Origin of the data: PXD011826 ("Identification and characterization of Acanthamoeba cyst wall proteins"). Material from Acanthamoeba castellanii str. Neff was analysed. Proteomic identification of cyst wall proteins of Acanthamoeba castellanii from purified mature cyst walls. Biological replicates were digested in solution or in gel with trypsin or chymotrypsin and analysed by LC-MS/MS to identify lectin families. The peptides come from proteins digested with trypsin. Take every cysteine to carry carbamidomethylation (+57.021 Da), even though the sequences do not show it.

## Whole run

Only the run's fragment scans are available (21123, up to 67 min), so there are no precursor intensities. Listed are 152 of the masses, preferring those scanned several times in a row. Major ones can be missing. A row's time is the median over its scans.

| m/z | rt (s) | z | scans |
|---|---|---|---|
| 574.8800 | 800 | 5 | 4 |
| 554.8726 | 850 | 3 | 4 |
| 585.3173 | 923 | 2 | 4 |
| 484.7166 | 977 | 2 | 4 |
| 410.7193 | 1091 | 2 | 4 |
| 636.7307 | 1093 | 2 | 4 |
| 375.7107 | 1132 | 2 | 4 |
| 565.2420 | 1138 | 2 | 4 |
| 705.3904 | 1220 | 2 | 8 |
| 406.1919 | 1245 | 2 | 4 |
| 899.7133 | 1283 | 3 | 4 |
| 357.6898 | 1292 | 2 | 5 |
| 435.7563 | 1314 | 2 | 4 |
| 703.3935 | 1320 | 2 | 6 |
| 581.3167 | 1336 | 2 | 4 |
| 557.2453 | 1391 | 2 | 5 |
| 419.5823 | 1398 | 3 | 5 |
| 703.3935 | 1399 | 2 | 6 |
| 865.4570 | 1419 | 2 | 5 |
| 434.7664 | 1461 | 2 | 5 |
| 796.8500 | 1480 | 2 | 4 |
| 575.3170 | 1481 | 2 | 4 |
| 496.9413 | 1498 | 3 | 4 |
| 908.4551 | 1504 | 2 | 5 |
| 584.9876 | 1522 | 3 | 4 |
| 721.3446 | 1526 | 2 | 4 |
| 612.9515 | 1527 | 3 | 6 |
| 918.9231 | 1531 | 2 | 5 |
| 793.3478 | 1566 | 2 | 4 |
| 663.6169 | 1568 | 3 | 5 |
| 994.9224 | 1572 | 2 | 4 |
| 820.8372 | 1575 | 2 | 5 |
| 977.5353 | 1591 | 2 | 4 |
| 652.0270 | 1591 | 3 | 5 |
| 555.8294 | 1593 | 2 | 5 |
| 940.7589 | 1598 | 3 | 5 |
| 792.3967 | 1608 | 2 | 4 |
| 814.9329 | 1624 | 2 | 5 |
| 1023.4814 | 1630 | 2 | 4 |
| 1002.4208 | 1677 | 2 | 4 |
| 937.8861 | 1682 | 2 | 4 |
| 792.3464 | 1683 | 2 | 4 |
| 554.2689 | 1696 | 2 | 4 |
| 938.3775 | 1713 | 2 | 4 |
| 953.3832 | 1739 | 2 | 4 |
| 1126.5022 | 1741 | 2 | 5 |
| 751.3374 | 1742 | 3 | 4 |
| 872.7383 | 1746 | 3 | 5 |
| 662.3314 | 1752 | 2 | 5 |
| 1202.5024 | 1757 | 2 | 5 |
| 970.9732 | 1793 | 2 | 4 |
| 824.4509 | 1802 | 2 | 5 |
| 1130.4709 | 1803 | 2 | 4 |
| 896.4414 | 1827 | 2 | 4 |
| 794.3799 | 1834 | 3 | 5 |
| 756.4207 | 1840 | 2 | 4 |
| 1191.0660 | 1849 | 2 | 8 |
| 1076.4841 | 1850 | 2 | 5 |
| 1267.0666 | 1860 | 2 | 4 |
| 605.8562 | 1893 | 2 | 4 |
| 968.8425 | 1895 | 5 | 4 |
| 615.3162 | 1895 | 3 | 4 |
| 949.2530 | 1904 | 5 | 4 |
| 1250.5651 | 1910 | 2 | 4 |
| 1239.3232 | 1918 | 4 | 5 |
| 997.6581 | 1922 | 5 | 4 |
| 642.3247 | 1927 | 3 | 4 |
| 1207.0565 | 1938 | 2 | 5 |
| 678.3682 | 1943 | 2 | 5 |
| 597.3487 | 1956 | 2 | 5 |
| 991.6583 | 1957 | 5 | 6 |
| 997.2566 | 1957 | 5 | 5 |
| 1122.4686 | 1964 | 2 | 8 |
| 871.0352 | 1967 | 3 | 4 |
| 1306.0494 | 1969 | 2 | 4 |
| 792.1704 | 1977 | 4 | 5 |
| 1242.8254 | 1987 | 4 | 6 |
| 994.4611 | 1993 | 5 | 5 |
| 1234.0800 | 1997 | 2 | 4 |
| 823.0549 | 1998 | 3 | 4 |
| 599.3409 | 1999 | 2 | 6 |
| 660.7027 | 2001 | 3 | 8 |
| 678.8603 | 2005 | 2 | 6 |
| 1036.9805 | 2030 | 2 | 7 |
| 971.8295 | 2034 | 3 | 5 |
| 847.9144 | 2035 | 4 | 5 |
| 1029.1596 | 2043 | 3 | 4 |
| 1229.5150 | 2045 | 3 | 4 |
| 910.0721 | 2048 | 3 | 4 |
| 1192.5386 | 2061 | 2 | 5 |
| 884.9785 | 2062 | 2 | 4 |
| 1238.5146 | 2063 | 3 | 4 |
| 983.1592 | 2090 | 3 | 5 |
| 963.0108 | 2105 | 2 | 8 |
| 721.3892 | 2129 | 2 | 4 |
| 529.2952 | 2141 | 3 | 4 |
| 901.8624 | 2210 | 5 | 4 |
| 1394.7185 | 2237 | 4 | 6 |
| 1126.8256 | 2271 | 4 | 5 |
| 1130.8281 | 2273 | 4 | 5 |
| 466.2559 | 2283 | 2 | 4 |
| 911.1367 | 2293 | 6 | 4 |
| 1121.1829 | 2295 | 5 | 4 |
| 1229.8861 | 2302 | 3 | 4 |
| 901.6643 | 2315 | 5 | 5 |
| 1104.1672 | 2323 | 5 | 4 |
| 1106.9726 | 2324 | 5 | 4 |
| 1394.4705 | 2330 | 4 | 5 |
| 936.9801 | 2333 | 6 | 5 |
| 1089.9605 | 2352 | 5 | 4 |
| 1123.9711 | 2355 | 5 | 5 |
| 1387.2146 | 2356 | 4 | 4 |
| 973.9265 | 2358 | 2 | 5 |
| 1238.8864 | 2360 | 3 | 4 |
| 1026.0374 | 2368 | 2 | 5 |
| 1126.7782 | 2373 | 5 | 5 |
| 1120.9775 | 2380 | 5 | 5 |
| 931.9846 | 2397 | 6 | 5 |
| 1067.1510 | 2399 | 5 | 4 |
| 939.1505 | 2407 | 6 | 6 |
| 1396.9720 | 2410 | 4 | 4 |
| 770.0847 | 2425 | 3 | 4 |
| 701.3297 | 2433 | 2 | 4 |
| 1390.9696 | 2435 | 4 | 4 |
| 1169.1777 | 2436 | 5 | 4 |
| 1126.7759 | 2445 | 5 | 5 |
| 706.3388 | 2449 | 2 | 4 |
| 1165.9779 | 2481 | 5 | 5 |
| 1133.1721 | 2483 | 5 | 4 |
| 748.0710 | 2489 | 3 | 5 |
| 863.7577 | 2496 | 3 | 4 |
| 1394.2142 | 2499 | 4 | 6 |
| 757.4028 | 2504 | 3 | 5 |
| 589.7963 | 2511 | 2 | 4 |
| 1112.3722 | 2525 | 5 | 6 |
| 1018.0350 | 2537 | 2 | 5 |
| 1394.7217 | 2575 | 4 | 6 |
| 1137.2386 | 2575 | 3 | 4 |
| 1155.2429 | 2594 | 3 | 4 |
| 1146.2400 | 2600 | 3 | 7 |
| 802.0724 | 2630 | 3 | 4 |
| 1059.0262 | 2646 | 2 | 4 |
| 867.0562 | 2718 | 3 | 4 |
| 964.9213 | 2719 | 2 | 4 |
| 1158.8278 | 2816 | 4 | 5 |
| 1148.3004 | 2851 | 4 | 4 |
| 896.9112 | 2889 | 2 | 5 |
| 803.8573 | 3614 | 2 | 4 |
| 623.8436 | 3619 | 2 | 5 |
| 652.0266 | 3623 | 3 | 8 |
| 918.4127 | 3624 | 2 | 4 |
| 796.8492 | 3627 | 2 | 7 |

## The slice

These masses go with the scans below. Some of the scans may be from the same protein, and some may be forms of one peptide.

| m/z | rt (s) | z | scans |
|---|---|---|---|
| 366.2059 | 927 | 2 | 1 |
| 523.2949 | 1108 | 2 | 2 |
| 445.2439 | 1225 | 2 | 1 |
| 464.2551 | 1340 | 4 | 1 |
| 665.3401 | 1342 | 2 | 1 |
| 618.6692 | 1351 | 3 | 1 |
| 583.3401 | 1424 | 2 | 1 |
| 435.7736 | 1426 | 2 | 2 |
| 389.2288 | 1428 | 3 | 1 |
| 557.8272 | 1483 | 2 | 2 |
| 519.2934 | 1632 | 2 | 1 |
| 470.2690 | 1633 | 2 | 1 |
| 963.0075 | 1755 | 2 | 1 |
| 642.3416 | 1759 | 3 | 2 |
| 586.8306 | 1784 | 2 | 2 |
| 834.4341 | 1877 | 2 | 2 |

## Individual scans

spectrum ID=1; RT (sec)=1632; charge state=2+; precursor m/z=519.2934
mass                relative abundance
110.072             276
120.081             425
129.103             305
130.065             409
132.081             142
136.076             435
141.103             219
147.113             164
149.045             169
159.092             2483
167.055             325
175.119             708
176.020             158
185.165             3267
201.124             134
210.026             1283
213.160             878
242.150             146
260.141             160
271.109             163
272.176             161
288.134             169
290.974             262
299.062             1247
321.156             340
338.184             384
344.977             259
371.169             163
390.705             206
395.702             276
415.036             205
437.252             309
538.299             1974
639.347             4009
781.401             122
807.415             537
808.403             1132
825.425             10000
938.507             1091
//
Possible peptides:
- VLWTTVYR (confidence 99%)
Identified fragments:
* 825.425 = y6+
* 639.347 = y5+
* 185.165 = a2+
* 159.092 = imm. W
* 538.299 = y4+
* 808.403 = y6-NH3+
* 938.507 = y7+
* 213.160 = b2+
* 175.119 = y1+
* 807.415 = y6-H2O+
* 136.076 = imm. Y
* 338.184 = y2+
* 321.156 = y2-NH3+
* 437.252 = y3+
* 288.134 = internal-WT
* 260.141 = internal-WT-CO
* 201.124 = internal-TV

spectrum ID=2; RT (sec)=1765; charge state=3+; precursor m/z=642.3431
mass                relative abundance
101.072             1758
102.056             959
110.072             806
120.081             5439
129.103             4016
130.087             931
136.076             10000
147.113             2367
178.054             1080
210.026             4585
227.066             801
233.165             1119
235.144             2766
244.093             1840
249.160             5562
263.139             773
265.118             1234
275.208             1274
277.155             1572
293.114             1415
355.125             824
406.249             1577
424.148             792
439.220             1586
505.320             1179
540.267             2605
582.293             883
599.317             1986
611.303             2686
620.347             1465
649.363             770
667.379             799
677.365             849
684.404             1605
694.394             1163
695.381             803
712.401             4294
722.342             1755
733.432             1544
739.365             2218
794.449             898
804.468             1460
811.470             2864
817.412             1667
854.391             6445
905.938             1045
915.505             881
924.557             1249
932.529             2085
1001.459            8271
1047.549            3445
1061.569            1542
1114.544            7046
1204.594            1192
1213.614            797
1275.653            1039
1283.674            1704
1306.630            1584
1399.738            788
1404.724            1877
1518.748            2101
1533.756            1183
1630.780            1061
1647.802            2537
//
Possible peptides:
- EKLNNLVLFDQATYEK (confidence 90%)
Identified fragments:
* 136.076 = imm. Y
* 1001.459 = y8+
* 1114.544 = y9+
* 854.391 = y7+
* 120.081 = imm. F
* 712.401 = b6+
* 129.103 = y1-H2O+
* 811.470 = b7+
* 611.303 = y5+
* 540.267 = y4+
* 147.113 = y1+
* 739.365 = y6+
* 599.317 = b5+
* 244.093 = internal-DQ
* 101.072 = imm. Q
* 722.342 = y6-NH3+
* 684.404 = a6+
* 439.220 = y3+
* 293.114 = internal-YE
* 924.557 = b8+
* 265.118 = internal-TY
* 694.394 = b6-H2O+
* 102.056 = a1+
* 130.087 = y1-NH3+
* 794.449 = b7-NH3+
* 582.293 = b5-NH3+
* 1213.614 = y10+

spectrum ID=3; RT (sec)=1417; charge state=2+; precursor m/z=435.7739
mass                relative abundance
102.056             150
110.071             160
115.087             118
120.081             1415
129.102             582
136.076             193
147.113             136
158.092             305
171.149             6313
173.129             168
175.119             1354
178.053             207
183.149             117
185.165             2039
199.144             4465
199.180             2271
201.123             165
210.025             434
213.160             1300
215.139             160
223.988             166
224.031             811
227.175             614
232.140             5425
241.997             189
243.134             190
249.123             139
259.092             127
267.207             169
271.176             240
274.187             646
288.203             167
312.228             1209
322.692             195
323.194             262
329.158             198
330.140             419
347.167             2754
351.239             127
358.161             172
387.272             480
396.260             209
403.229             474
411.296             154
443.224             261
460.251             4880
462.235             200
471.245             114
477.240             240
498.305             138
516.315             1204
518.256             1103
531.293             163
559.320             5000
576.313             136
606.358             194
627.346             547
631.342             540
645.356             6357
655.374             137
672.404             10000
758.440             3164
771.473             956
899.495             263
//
Possible peptides:
- VVIVLN[Deamidated]GR (confidence 99%)
Identified fragments:
* 672.404 = y6+
* 171.149 = a2+
* 232.140 = y2+
* 559.320 = y5+
* 460.251 = y4+
* 199.144 = b2+
* 347.167 = y3+
* 185.165 = internal-VI-CO
* 175.119 = y1+
* 213.160 = internal-VI
* 312.228 = b3+
* 771.473 = y7+
* 330.140 = y3-NH3+
* 158.092 = y1-NH3+
* 443.224 = y4-NH3+
* 329.158 = y3-H2O+
* 411.296 = b4+
* 655.374 = y6-NH3+

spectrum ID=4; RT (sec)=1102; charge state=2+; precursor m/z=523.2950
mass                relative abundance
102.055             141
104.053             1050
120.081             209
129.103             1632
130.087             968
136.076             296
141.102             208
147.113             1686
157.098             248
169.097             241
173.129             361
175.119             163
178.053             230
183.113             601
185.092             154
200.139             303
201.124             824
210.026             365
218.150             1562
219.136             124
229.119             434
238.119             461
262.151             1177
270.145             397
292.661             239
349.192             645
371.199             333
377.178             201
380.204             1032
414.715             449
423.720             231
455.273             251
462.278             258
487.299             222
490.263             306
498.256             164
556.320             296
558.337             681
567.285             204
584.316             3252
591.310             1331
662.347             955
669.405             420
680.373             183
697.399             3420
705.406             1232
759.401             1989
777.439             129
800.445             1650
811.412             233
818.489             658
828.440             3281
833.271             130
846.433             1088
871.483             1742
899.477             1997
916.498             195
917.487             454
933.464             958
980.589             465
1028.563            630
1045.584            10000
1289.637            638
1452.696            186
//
Possible peptides:
- RAINELMAK (confidence 99%)
Identified fragments:
* 1045.584 = precursor+
* 697.399 = b6+
* 828.440 = b7+
* 584.316 = b5+
* 899.477 = b8+
* 871.483 = a8+
* 147.113 = y1+
* 800.445 = a7+
* 129.103 = y1-H2O+
* 218.150 = y2+
* 104.053 = imm. M
* 130.087 = y1-NH3+
* 201.124 = y2-NH3+
* 349.192 = y3+
* 669.405 = a6+
* 200.139 = y2-H2O+
* 556.320 = a5+
* 462.278 = y4+
* 455.273 = b4+
* 292.661 = b5++
* 811.412 = b7-NH3+
* 567.285 = b5-NH3+
* 680.373 = b6-NH3+
* 102.055 = imm. E
* 219.136 = b4-H2O++

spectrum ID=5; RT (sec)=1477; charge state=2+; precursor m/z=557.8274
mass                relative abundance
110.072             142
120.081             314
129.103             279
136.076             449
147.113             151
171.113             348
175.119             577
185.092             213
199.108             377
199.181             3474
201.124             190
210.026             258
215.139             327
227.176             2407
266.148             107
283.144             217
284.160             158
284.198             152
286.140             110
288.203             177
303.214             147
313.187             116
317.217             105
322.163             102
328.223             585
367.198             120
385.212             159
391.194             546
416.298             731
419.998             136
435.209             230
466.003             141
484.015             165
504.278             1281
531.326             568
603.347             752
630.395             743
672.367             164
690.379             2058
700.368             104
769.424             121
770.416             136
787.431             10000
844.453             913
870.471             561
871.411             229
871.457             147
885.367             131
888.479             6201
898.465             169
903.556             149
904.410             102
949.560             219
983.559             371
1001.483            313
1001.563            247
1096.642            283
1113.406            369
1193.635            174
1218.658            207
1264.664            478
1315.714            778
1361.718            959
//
Possible peptides:
- LITPSVISER (confidence 99%)
Identified fragments:
* 787.431 = y7+
* 888.479 = y8+
* 199.181 = a2+
* 227.176 = b2+
* 690.379 = y6+
* 504.278 = y4+
* 603.347 = y5+
* 328.223 = b3+
* 175.119 = y1+
* 870.471 = y8-H2O+
* 391.194 = y3+
* 199.108 = internal-TP
* 983.559 = y9-H2O+
* 171.113 = internal-TP-CO
* 215.139 = internal-IT
* 1001.563 = y9+
* 185.092 = internal-PS
* 201.124 = internal-IS
* 672.367 = y6-H2O+
* 385.212 = y7-H2O++
* 284.160 = internal-PSV
* 871.457 = y8-NH3+
* 769.424 = y7-H2O+
* 286.140 = internal-TPS
* 266.148 = internal-PSV-H2O

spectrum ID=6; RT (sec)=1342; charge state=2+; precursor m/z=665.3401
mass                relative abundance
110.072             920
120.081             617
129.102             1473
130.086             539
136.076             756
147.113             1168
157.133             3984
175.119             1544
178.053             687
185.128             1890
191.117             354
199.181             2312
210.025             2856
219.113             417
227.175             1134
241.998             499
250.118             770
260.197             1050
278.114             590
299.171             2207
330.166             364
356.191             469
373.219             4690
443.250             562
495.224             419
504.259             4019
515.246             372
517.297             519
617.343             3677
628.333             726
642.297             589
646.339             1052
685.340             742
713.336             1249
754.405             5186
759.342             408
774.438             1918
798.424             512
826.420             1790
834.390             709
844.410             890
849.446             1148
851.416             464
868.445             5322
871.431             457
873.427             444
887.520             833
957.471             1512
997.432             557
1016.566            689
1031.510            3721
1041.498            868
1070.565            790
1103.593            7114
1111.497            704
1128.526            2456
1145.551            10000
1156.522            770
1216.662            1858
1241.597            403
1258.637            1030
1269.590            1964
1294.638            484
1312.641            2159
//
Possible peptides:
- AINYNHLMPTR (confidence 99%)
Identified fragments:
* 1145.551 = y9+
* 868.445 = y7+
* 754.405 = y6+
* 373.219 = y3+
* 504.259 = y4+
* 157.133 = a2+
* 1031.510 = y8+
* 617.343 = y5+
* 1128.526 = y9-NH3+
* 299.171 = b3+
* 185.128 = b2+
* 826.420 = b7+
* 175.119 = y1+
* 713.336 = b6+
* 1258.637 = y10+
* 110.072 = imm. H
* 250.118 = internal-NY-CO
* 136.076 = imm. Y
* 685.340 = a6+
* 278.114 = internal-NY
* 798.424 = a7+
* 356.191 = y3-NH3+
* 851.416 = y7-NH3+

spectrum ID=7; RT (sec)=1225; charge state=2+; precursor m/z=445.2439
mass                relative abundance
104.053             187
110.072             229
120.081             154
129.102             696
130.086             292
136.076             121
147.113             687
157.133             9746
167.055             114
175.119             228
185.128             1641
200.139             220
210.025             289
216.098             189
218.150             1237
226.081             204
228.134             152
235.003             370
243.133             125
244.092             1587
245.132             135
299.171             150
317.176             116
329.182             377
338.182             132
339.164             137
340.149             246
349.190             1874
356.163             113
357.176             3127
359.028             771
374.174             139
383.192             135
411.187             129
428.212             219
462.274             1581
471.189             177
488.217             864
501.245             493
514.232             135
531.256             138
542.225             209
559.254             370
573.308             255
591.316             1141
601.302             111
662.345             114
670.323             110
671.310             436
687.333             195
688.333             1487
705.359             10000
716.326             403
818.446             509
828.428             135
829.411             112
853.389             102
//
Relative to scan 4, this peptide measures about 156.10 Da lighter. Shared peaks include scan 4's y1+, y2+, y3+ and y4+. Shifted by that mass: scan 4's b4+ to 299.171 (b3+ here), b5+ to 428.212 (b4+ here).
Possible peptides:
- AINELMAK (confidence 99%)
Identified fragments:
* 705.359 = y6+
* 157.133 = a2+
* 357.176 = internal-INE
* 349.190 = y3+
* 185.128 = b2+
* 244.092 = internal-NE
* 462.274 = y4+
* 688.333 = y6-NH3+
* 218.150 = y2+
* 591.316 = y5+
* 488.217 = internal-NELM
* 129.102 = y1-H2O+
* 147.113 = y1+
* 818.446 = y7+
* 130.086 = y1-NH3+
* 573.308 = y5-H2O+
* 200.139 = y2-H2O+
* 428.212 = b4+
* 226.081 = internal-NE-H2O
* 216.098 = internal-NE-CO
* 104.053 = imm. M
* 228.134 = internal-IN
* 299.171 = b3+
* 374.174 = internal-ELM
* 339.164 = internal-INE-H2O
* 245.132 = internal-LM
* 411.187 = b4-NH3+
* 243.133 = internal-EL
* 356.163 = internal-ELM-H2O

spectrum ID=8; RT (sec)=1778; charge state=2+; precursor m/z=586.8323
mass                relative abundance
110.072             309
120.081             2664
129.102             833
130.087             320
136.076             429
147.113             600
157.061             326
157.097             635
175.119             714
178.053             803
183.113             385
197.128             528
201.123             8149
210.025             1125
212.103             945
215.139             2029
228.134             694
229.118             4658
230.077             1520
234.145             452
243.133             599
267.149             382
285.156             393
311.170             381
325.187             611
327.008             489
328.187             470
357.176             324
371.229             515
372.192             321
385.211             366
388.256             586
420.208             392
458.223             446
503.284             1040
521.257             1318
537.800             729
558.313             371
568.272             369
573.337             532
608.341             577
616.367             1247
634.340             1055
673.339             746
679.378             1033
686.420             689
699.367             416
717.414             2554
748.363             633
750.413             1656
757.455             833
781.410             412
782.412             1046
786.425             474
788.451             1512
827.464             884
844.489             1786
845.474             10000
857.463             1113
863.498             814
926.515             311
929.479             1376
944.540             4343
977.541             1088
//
Possible peptides:
- DIVGATLDQIK (confidence 99%)
Identified fragments:
* 845.474 = y8+
* 201.123 = a2+
* 229.118 = b2+
* 944.540 = y9+
* 717.414 = y6+
* 215.139 = internal-TL
* 788.451 = y7+
* 616.367 = y5+
* 503.284 = y4+
* 827.464 = y8-H2O+
* 129.102 = y1-H2O+
* 228.134 = internal-VGA
* 157.097 = internal-VG
* 147.113 = y1+
* 388.256 = y3+
* 371.229 = y3-NH3+
* 328.187 = b3+
* 458.223 = internal-TLDQ
* 385.211 = b4+
* 357.176 = internal-LDQ
* 130.087 = y1-NH3+
Apparently also in the isolation window: VPNLAAYLNAK (2+, m/z 587.34): b2+ 197.128, b3+ 311.170, y5+ 608.341, y6+ 679.378, y7+ 750.413, y8+ 863.498, y9+ 977.541

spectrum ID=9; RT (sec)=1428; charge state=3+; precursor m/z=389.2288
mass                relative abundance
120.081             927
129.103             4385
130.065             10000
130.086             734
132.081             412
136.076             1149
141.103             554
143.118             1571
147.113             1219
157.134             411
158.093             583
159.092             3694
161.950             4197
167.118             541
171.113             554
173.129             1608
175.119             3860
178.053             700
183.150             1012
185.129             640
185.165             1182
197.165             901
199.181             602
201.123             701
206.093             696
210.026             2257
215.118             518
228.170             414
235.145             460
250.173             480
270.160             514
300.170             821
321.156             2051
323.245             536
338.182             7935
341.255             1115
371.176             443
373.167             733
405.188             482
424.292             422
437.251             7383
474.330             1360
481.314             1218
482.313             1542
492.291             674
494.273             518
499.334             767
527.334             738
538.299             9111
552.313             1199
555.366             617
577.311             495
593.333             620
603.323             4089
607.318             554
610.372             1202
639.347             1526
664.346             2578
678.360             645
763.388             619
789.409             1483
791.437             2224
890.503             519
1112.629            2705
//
Relative to scan 1, this peptide measures about 128.09 Da heavier. Recurring here: that scan's y1+, y2+, y3+, y4+ and y5+. Shifted by that mass: scan 1's b2+ to 341.255 (b3+ here).
Possible peptides:
- KVLWTTVYR (confidence 99%)
Identified fragments:
* 538.299 = y4+
* 338.182 = y2+
* 437.251 = y3+
* 175.119 = y1+
* 159.092 = imm. W
* 321.156 = y2-NH3+
* 639.347 = y5+
* 610.372 = b5-H2O+
* 136.076 = imm. Y
* 341.255 = b3+
* 527.334 = b4+
* 158.093 = y1-NH3+
* 323.245 = b3-H2O+
* 228.170 = b2+

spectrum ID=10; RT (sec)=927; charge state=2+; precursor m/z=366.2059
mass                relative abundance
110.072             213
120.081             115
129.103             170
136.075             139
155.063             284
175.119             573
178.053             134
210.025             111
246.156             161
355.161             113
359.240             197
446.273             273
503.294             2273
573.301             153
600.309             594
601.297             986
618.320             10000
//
Possible peptides:
- IN[Deamidated]GSLAR (confidence 98%)
Identified fragments:
* 618.320 = y6+
* 503.294 = y5+
* 601.297 = y6-NH3+
* 600.309 = y6-H2O+
* 175.119 = y1+
* 446.273 = y4+
* 359.240 = y3+
* 246.156 = y2+
* 355.161 = b4-H2O+

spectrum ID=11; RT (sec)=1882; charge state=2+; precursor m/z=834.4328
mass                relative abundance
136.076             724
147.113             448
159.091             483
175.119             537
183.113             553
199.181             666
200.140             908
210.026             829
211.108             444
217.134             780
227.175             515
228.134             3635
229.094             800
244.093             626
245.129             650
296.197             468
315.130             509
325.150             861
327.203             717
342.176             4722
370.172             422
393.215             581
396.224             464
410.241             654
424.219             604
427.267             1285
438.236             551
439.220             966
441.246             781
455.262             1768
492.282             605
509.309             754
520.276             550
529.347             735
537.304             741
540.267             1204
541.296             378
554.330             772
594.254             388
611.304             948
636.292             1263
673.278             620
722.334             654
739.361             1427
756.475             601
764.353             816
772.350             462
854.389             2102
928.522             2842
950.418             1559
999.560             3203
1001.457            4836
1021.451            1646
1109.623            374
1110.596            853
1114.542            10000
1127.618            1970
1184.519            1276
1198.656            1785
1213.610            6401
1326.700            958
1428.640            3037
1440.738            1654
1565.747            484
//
Against scan 2, this peptide measures about 257.16 Da lighter. Recurring here: that scan's y3+, y4+, y5+, y6+, y7+, y8+, y9+ and y10+.
Possible peptides:
- LNNLVLFDQATYEK (confidence 99%)
Identified fragments:
* 1114.542 = y9+
* 1213.610 = y10+
* 1001.457 = y8+
* 342.176 = b3+
* 228.134 = b2+
* 854.389 = y7+
* 455.262 = b4+
* 1440.738 = y12+
* 739.361 = y6+
* 427.267 = a4+
* 540.267 = y4+
* 439.220 = y3+
* 1326.700 = y11+
* 611.304 = y5+
* 200.140 = a2+
* 325.150 = b3-NH3+
* 1110.596 = b10-H2O+
* 229.094 = internal-NN
* 441.246 = internal-NNLV
* 554.330 = b5+
* 537.304 = b5-NH3+
* 136.076 = imm. Y
* 327.203 = internal-NLV
* 722.334 = y6-NH3+
* 244.093 = internal-DQ
* 438.236 = b4-NH3+
* 315.130 = internal-DQA
* 147.113 = y1+
* 211.108 = b2-NH3+
Apparently also in the isolation window: GCCPVVVNSVPFYADAQGCFPR (3+, m/z 834.05): y1+ 175.119, y5+ 636.292, b6+ 673.278, y6+ 764.353, b7+ 772.350, y8+ 950.418, y9+ 1021.451, y10+ 1184.519, y12+ 1428.640

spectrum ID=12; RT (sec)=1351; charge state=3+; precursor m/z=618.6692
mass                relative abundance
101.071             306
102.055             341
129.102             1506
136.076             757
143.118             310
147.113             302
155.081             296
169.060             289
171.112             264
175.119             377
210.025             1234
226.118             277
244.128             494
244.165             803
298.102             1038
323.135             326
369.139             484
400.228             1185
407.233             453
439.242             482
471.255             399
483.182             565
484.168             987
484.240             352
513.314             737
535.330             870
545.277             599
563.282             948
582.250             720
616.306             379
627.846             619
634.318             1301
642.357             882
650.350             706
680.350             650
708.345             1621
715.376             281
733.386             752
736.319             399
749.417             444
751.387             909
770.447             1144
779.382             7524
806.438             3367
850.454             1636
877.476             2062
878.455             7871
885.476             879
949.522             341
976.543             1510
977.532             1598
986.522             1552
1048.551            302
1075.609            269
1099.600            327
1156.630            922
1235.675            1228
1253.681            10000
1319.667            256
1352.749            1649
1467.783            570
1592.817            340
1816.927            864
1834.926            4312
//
Possible peptides:
- ARPYGYAVVAGVDKYPK (confidence 99%)
Identified fragments:
* 878.455 = b8+
* 779.382 = b7+
* 806.438 = y7+
* 877.476 = y8+
* 850.454 = a8+
* 708.345 = b6+
* 976.543 = y9+
* 129.102 = y1-H2O+
* 751.387 = a7+
* 244.165 = y2+
* 136.076 = imm. Y
* 650.350 = y5+
* 680.350 = a6+
* 545.277 = b5+
* 244.128 = internal-DK
* 439.242 = y8++
* 749.417 = y6+
* 1592.817 = b15-H2O+
* 143.118 = internal-AV-CO
* 1048.551 = b10+
* 147.113 = y1+
* 715.376 = b14-H2O++
* 1075.609 = y10+
* 171.112 = internal-AV
* 1319.667 = b13+

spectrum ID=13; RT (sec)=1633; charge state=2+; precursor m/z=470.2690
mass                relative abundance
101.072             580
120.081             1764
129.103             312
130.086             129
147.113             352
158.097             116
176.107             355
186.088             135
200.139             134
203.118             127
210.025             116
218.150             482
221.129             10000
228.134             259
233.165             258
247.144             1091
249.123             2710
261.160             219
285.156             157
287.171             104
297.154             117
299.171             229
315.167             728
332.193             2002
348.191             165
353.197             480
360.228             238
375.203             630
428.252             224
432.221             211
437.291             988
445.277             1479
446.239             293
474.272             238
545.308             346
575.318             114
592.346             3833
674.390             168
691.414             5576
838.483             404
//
Possible peptides:
- TFVFINAK (confidence 99%)
Identified fragments:
* 221.129 = a2+
* 691.414 = y6+
* 592.346 = y5+
* 249.123 = b2+
* 332.193 = y3+
* 120.081 = imm. F
* 445.277 = y4+
* 247.144 = internal-FV
* 315.167 = y3-NH3+
* 375.203 = internal-FIN
* 218.150 = y2+
* 838.483 = y7+
* 147.113 = y1+
* 129.103 = y1-H2O+
* 446.239 = internal-FINA
* 228.134 = internal-IN
* 233.165 = internal-FI-CO
* 360.228 = internal-VFI
* 474.272 = internal-VFIN
* 299.171 = internal-INA
* 428.252 = y4-NH3+
* 261.160 = internal-FI
* 674.390 = y6-NH3+
* 348.191 = b3+
* 186.088 = internal-NA
* 200.139 = y2-H2O+
* 130.086 = y1-NH3+
* 575.318 = y5-NH3+

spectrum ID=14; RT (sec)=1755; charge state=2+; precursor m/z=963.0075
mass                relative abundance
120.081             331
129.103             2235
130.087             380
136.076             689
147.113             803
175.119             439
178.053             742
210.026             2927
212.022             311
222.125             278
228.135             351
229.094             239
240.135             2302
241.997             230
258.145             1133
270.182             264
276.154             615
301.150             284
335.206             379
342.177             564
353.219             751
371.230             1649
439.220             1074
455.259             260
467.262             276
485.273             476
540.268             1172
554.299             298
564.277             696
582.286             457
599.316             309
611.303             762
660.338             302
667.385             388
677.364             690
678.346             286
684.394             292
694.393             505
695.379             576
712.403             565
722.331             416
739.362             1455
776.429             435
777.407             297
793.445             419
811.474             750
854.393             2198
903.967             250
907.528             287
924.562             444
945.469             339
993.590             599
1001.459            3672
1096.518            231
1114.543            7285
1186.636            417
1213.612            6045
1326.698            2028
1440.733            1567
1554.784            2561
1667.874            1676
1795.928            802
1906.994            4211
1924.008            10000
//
Same neutral mass as scan 2, in a different charge state and at about the same time. Shared peaks include that scan's y3+, y4+, y5+, y6+, y7+, y8+, y9+ and y10+.
Possible peptides:
- EKLNNLVLFDQATYEK (confidence 99%)
Identified fragments:
* 1114.543 = y9+
* 1213.612 = y10+
* 1001.459 = y8+
* 1554.784 = y13+
* 240.135 = b2-H2O+
* 129.103 = y1-H2O+
* 854.393 = y7+
* 1326.698 = y11+
* 1667.874 = y14+
* 371.230 = b3+
* 1440.733 = y12+
* 739.362 = y6+
* 540.268 = y4+
* 258.145 = b2+
* 439.220 = y3+
* 147.113 = y1+
* 611.303 = y5+
* 353.219 = b3-H2O+
* 811.474 = b7+
* 136.076 = imm. Y
* 276.154 = y2+
* 695.379 = b6-NH3+
* 712.403 = b6+
* 342.177 = internal-LNN
* 694.393 = b6-H2O+
* 485.273 = b4+
* 582.286 = b5-NH3+
* 924.562 = b8+
* 722.331 = y6-NH3+
* 130.087 = y1-NH3+
* 228.135 = internal-LN
* 120.081 = imm. F
* 599.316 = b5+
* 907.528 = b8-NH3+
* 301.150 = internal-QAT
* 467.262 = b4-H2O+
* 455.259 = internal-LNNL
* 229.094 = internal-NN

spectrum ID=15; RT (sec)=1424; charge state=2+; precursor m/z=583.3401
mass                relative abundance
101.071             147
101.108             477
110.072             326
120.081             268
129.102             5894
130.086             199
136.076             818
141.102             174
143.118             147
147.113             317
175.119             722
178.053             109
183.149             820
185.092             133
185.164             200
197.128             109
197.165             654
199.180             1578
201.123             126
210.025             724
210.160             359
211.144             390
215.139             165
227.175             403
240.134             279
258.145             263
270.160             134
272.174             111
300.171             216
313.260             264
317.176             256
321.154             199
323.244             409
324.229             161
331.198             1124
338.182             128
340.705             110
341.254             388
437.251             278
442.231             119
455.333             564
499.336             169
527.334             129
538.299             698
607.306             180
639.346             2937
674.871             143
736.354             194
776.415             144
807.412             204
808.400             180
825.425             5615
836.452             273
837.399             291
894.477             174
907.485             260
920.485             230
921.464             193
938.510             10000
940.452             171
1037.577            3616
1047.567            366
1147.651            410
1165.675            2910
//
The same neutral mass as scan 9, in a different charge state and at about the same time. The peaks in common include scan 9's b3+, b4+, y1+, y2+, y3+, y4+ and y5+.
Possible peptides:
- KVLWTTVYR (confidence 99%)
Identified fragments:
* 938.510 = y7+
* 825.425 = y6+
* 1037.577 = y8+
* 639.346 = y5+
* 1165.675 = precursor+
* 136.076 = imm. Y
* 175.119 = y1+
* 538.299 = y4+
* 101.108 = a1+
* 323.244 = b3-H2O+
* 211.144 = b2-NH3+
* 341.254 = b3+
* 210.160 = b2-H2O+
* 437.251 = y3+
* 313.260 = a3+
* 300.171 = internal-LW
* 807.412 = y6-H2O+
* 321.154 = y2-NH3+
* 808.400 = y6-NH3+
* 499.336 = a4+
* 324.229 = b3-NH3+
* 527.334 = b4+
* 338.182 = y2+
* 201.123 = internal-TV
* 272.174 = internal-LW-CO

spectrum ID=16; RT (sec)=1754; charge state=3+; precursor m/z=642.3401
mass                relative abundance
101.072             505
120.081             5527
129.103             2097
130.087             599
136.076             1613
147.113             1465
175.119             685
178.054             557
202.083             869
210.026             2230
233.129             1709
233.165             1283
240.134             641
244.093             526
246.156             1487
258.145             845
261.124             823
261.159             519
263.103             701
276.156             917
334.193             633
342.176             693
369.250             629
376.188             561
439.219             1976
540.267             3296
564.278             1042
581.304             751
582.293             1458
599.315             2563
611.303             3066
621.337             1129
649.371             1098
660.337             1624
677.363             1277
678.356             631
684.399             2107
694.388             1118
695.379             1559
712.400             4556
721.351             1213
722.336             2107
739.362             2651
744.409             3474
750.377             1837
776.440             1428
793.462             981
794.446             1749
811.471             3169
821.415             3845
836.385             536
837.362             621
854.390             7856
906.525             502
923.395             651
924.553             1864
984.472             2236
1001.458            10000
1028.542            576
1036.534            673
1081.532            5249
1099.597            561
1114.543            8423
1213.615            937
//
Same neutral mass as scan 14, at another charge and at about the same time. The peaks in common include scan 14's y3+, y4+, y5+, y6+, y7+, y8+, y9+ and y10+.
Possible peptides:
- EKLNNLVLFDQATYEK (confidence 99%)
Identified fragments:
* 1001.458 = y8+
* 1114.543 = y9+
* 854.390 = y7+
* 120.081 = imm. F
* 712.400 = b6+
* 540.267 = y4+
* 811.471 = b7+
* 611.303 = y5+
* 739.362 = y6+
* 599.315 = b5+
* 722.336 = y6-NH3+
* 129.103 = y1-H2O+
* 439.219 = y3+
* 924.553 = b8+
* 794.446 = b7-NH3+
* 136.076 = imm. Y
* 695.379 = b6-NH3+
* 147.113 = y1+
* 582.293 = b5-NH3+
* 233.165 = internal-LF-CO
* 721.351 = y6-H2O+
* 694.388 = b6-H2O+
* 793.462 = b7-H2O+
* 1213.615 = y10+
* 276.156 = y2+
* 258.145 = b2+
* 581.304 = b5-H2O+
* 263.103 = internal-FD
* 342.176 = internal-LNN
* 240.134 = b2-H2O+
* 837.362 = y7-NH3+
* 130.087 = y1-NH3+
* 376.188 = internal-LFD
* 836.385 = y7-H2O+
* 244.093 = internal-DQ
* 261.159 = internal-LF
* 101.072 = imm. Q

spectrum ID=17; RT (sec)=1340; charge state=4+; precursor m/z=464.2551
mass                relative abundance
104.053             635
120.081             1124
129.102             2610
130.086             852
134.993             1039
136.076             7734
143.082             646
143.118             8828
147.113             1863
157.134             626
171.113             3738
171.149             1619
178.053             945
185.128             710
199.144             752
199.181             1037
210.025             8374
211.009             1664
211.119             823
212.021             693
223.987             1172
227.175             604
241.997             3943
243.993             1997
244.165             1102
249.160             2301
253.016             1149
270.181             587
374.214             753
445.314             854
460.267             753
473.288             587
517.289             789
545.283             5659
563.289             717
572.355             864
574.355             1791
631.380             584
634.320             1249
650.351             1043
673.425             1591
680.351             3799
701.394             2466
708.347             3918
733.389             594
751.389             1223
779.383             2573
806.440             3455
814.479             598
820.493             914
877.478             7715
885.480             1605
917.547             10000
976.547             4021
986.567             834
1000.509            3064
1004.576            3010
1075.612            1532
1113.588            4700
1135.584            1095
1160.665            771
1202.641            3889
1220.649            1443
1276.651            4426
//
Same neutral mass as scan 12, at another charge and at about the same time. Recurring here: scan 12's b7+, y1+, y2+, y5+, y7+, y8+, y9+ and y10+.
Possible peptides:
- ARPYGYAVVAGVDKYPK (confidence 99%)
Identified fragments:
* 136.076 = imm. Y
* 877.478 = y8+
* 545.283 = b5+
* 976.547 = y9+
* 708.347 = b6+
* 680.351 = a6+
* 806.440 = y7+
* 129.102 = y1-H2O+
* 779.383 = b7+
* 147.113 = y1+
* 1075.612 = y10+
* 751.389 = a7+
* 244.165 = y2+
* 650.351 = y5+
* 130.086 = y1-NH3+
* 211.119 = b2-NH3+
* 517.289 = a5+
* 270.181 = internal-AVV

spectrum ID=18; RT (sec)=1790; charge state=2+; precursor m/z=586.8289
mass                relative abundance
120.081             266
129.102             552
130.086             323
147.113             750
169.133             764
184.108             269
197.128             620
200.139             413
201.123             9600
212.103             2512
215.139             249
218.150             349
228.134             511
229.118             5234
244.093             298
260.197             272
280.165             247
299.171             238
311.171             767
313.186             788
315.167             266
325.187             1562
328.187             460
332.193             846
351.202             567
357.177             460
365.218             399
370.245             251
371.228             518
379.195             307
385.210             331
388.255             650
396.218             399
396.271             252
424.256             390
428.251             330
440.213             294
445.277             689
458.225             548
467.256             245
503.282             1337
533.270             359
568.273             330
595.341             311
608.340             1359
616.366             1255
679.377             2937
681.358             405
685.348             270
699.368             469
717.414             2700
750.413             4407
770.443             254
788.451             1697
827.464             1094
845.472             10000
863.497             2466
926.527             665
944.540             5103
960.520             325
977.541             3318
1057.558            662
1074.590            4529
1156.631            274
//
Same precursor as scan 8 and at about the same time. The peaks in common include that scan's y1+, y3+, y4+, y5+, y6+, y7+, y8+ and y9+.
Possible peptides:
- DIVGATLDQIK (confidence 99%)
Identified fragments:
* 845.472 = y8+
* 201.123 = a2+
* 229.118 = b2+
* 944.540 = y9+
* 717.414 = y6+
* 788.451 = y7+
* 503.282 = y4+
* 616.366 = y5+
* 827.464 = y8-H2O+
* 147.113 = y1+
* 926.527 = y9-H2O+
* 388.255 = y3+
* 129.102 = y1-H2O+
* 458.225 = internal-TLDQ
* 371.228 = y3-NH3+
* 228.134 = internal-VGA
* 357.177 = internal-LDQ
* 328.187 = b3+
* 385.210 = b4+
* 130.086 = y1-NH3+
* 244.093 = internal-DQ
* 260.197 = y2+
* 770.443 = y7-H2O+
* 370.245 = y3-H2O+
* 215.139 = internal-TL
Apparently also in the isolation window: VPNLAAYLNAK (2+, m/z 587.34): b2+ 197.128, y2+ 218.150, b3+ 311.171, y3+ 332.193, b4+ 424.256, y4+ 445.277, y5+ 608.340, y6+ 679.377, y7+ 750.413, y8+ 863.497, y9+ 977.541, y10+ 1074.590

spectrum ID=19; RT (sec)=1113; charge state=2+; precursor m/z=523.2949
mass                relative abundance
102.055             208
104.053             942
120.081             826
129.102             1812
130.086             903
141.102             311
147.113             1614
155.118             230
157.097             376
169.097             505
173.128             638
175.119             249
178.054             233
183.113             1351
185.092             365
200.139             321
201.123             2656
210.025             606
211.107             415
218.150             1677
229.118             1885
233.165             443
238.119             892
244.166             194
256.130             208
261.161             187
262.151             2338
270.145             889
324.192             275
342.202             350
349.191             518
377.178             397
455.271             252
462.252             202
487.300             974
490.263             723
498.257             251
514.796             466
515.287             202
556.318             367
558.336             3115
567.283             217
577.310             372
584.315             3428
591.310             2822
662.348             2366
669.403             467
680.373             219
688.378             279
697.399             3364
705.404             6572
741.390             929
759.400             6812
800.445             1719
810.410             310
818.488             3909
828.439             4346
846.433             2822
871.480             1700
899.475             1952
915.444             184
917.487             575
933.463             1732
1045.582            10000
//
Same precursor as scan 4 and at about the same time. Recurring here: that scan's b4+, b5+, b6+, b7+, b8+, y1+, y2+ and y3+.
Possible peptides:
- RAINELMAK (confidence 99%)
Identified fragments:
* 1045.582 = precursor+
* 828.439 = b7+
* 584.315 = b5+
* 697.399 = b6+
* 201.123 = y2-NH3+
* 899.475 = b8+
* 129.102 = y1-H2O+
* 800.445 = a7+
* 871.480 = a8+
* 218.150 = y2+
* 147.113 = y1+
* 104.053 = imm. M
* 130.086 = y1-NH3+
* 349.191 = y3+
* 669.403 = a6+
* 556.318 = a5+
* 200.139 = y2-H2O+
* 455.271 = b4+
* 680.373 = b6-NH3+
* 567.283 = b5-NH3+
* 102.055 = imm. E

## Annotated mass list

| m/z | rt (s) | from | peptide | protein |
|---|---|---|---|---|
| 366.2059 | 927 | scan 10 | IN[Deamidated]GSLAR | 40S ribosomal protein S25 (L8HF06) |
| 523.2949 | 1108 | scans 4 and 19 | RAINELMAK | 40S ribosomal protein S25 (L8HF06) |
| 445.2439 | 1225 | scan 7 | AINELMAK | 40S ribosomal protein S25 (L8HF06) |
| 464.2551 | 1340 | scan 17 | ARPYGYAVVAGVDKYPK | 60S ribosomal protein L27 (L8GLJ9) |
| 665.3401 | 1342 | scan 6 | AINYNHLMPTR | 60S ribosomal protein L27 (L8GLJ9) |
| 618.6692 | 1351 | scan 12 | ARPYGYAVVAGVDKYPK | 60S ribosomal protein L27 (L8GLJ9) |
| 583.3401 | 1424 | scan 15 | KVLWTTVYR | Large ribosomal subunit protein eL24-related N-terminal domain-containing protein (L8GTT8) |
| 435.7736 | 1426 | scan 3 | VVIVLN[Deamidated]GR | 60S ribosomal protein L27 (L8GLJ9) |
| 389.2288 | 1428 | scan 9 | KVLWTTVYR | Large ribosomal subunit protein eL24-related N-terminal domain-containing protein (L8GTT8) |
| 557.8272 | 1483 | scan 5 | LITPSVISER | 40S ribosomal protein S25 (L8HF06) |
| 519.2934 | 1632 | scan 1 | VLWTTVYR | Large ribosomal subunit protein eL24-related N-terminal domain-containing protein (L8GTT8) |
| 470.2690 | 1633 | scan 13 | TFVFINAK | Large ribosomal subunit protein eL24-related N-terminal domain-containing protein (L8GTT8) |
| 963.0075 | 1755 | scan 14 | EKLNNLVLFDQATYEK | 40S ribosomal protein S25 (L8HF06) |
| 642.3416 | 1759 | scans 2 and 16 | EKLNNLVLFDQATYEK | 40S ribosomal protein S25 (L8HF06) |
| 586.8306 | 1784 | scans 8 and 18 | DIVGATLDQIK | Large ribosomal subunit protein eL24-related N-terminal domain-containing protein (L8GTT8) |
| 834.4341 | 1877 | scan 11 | LNNLVLFDQATYEK | 40S ribosomal protein S25 (L8HF06) |

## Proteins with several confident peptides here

- Scans 1, 8, 9, 13, 15 and 18: 4 peptides of Large ribosomal subunit protein eL24-related N-terminal domain-containing protein (ACA1_204020, L8GTT8). These scans cover residues 3-10, 23-31 and 56-66 of its 134 residues.
- Scans 2, 4, 5, 7, 10, 11, 14, 16 and 19: 6 peptides of 40S ribosomal protein S25 (ACA1_069370, L8HF06). These scans cover residues 89-104, 114-123 and 126-141 of its 147 residues.
- Scans 3, 6, 12 and 17: 3 peptides of 60S ribosomal protein L27 (ACA1_364390, L8GLJ9). These scans cover residues 6-13, 31-47 and 70-80 of its 132 residues.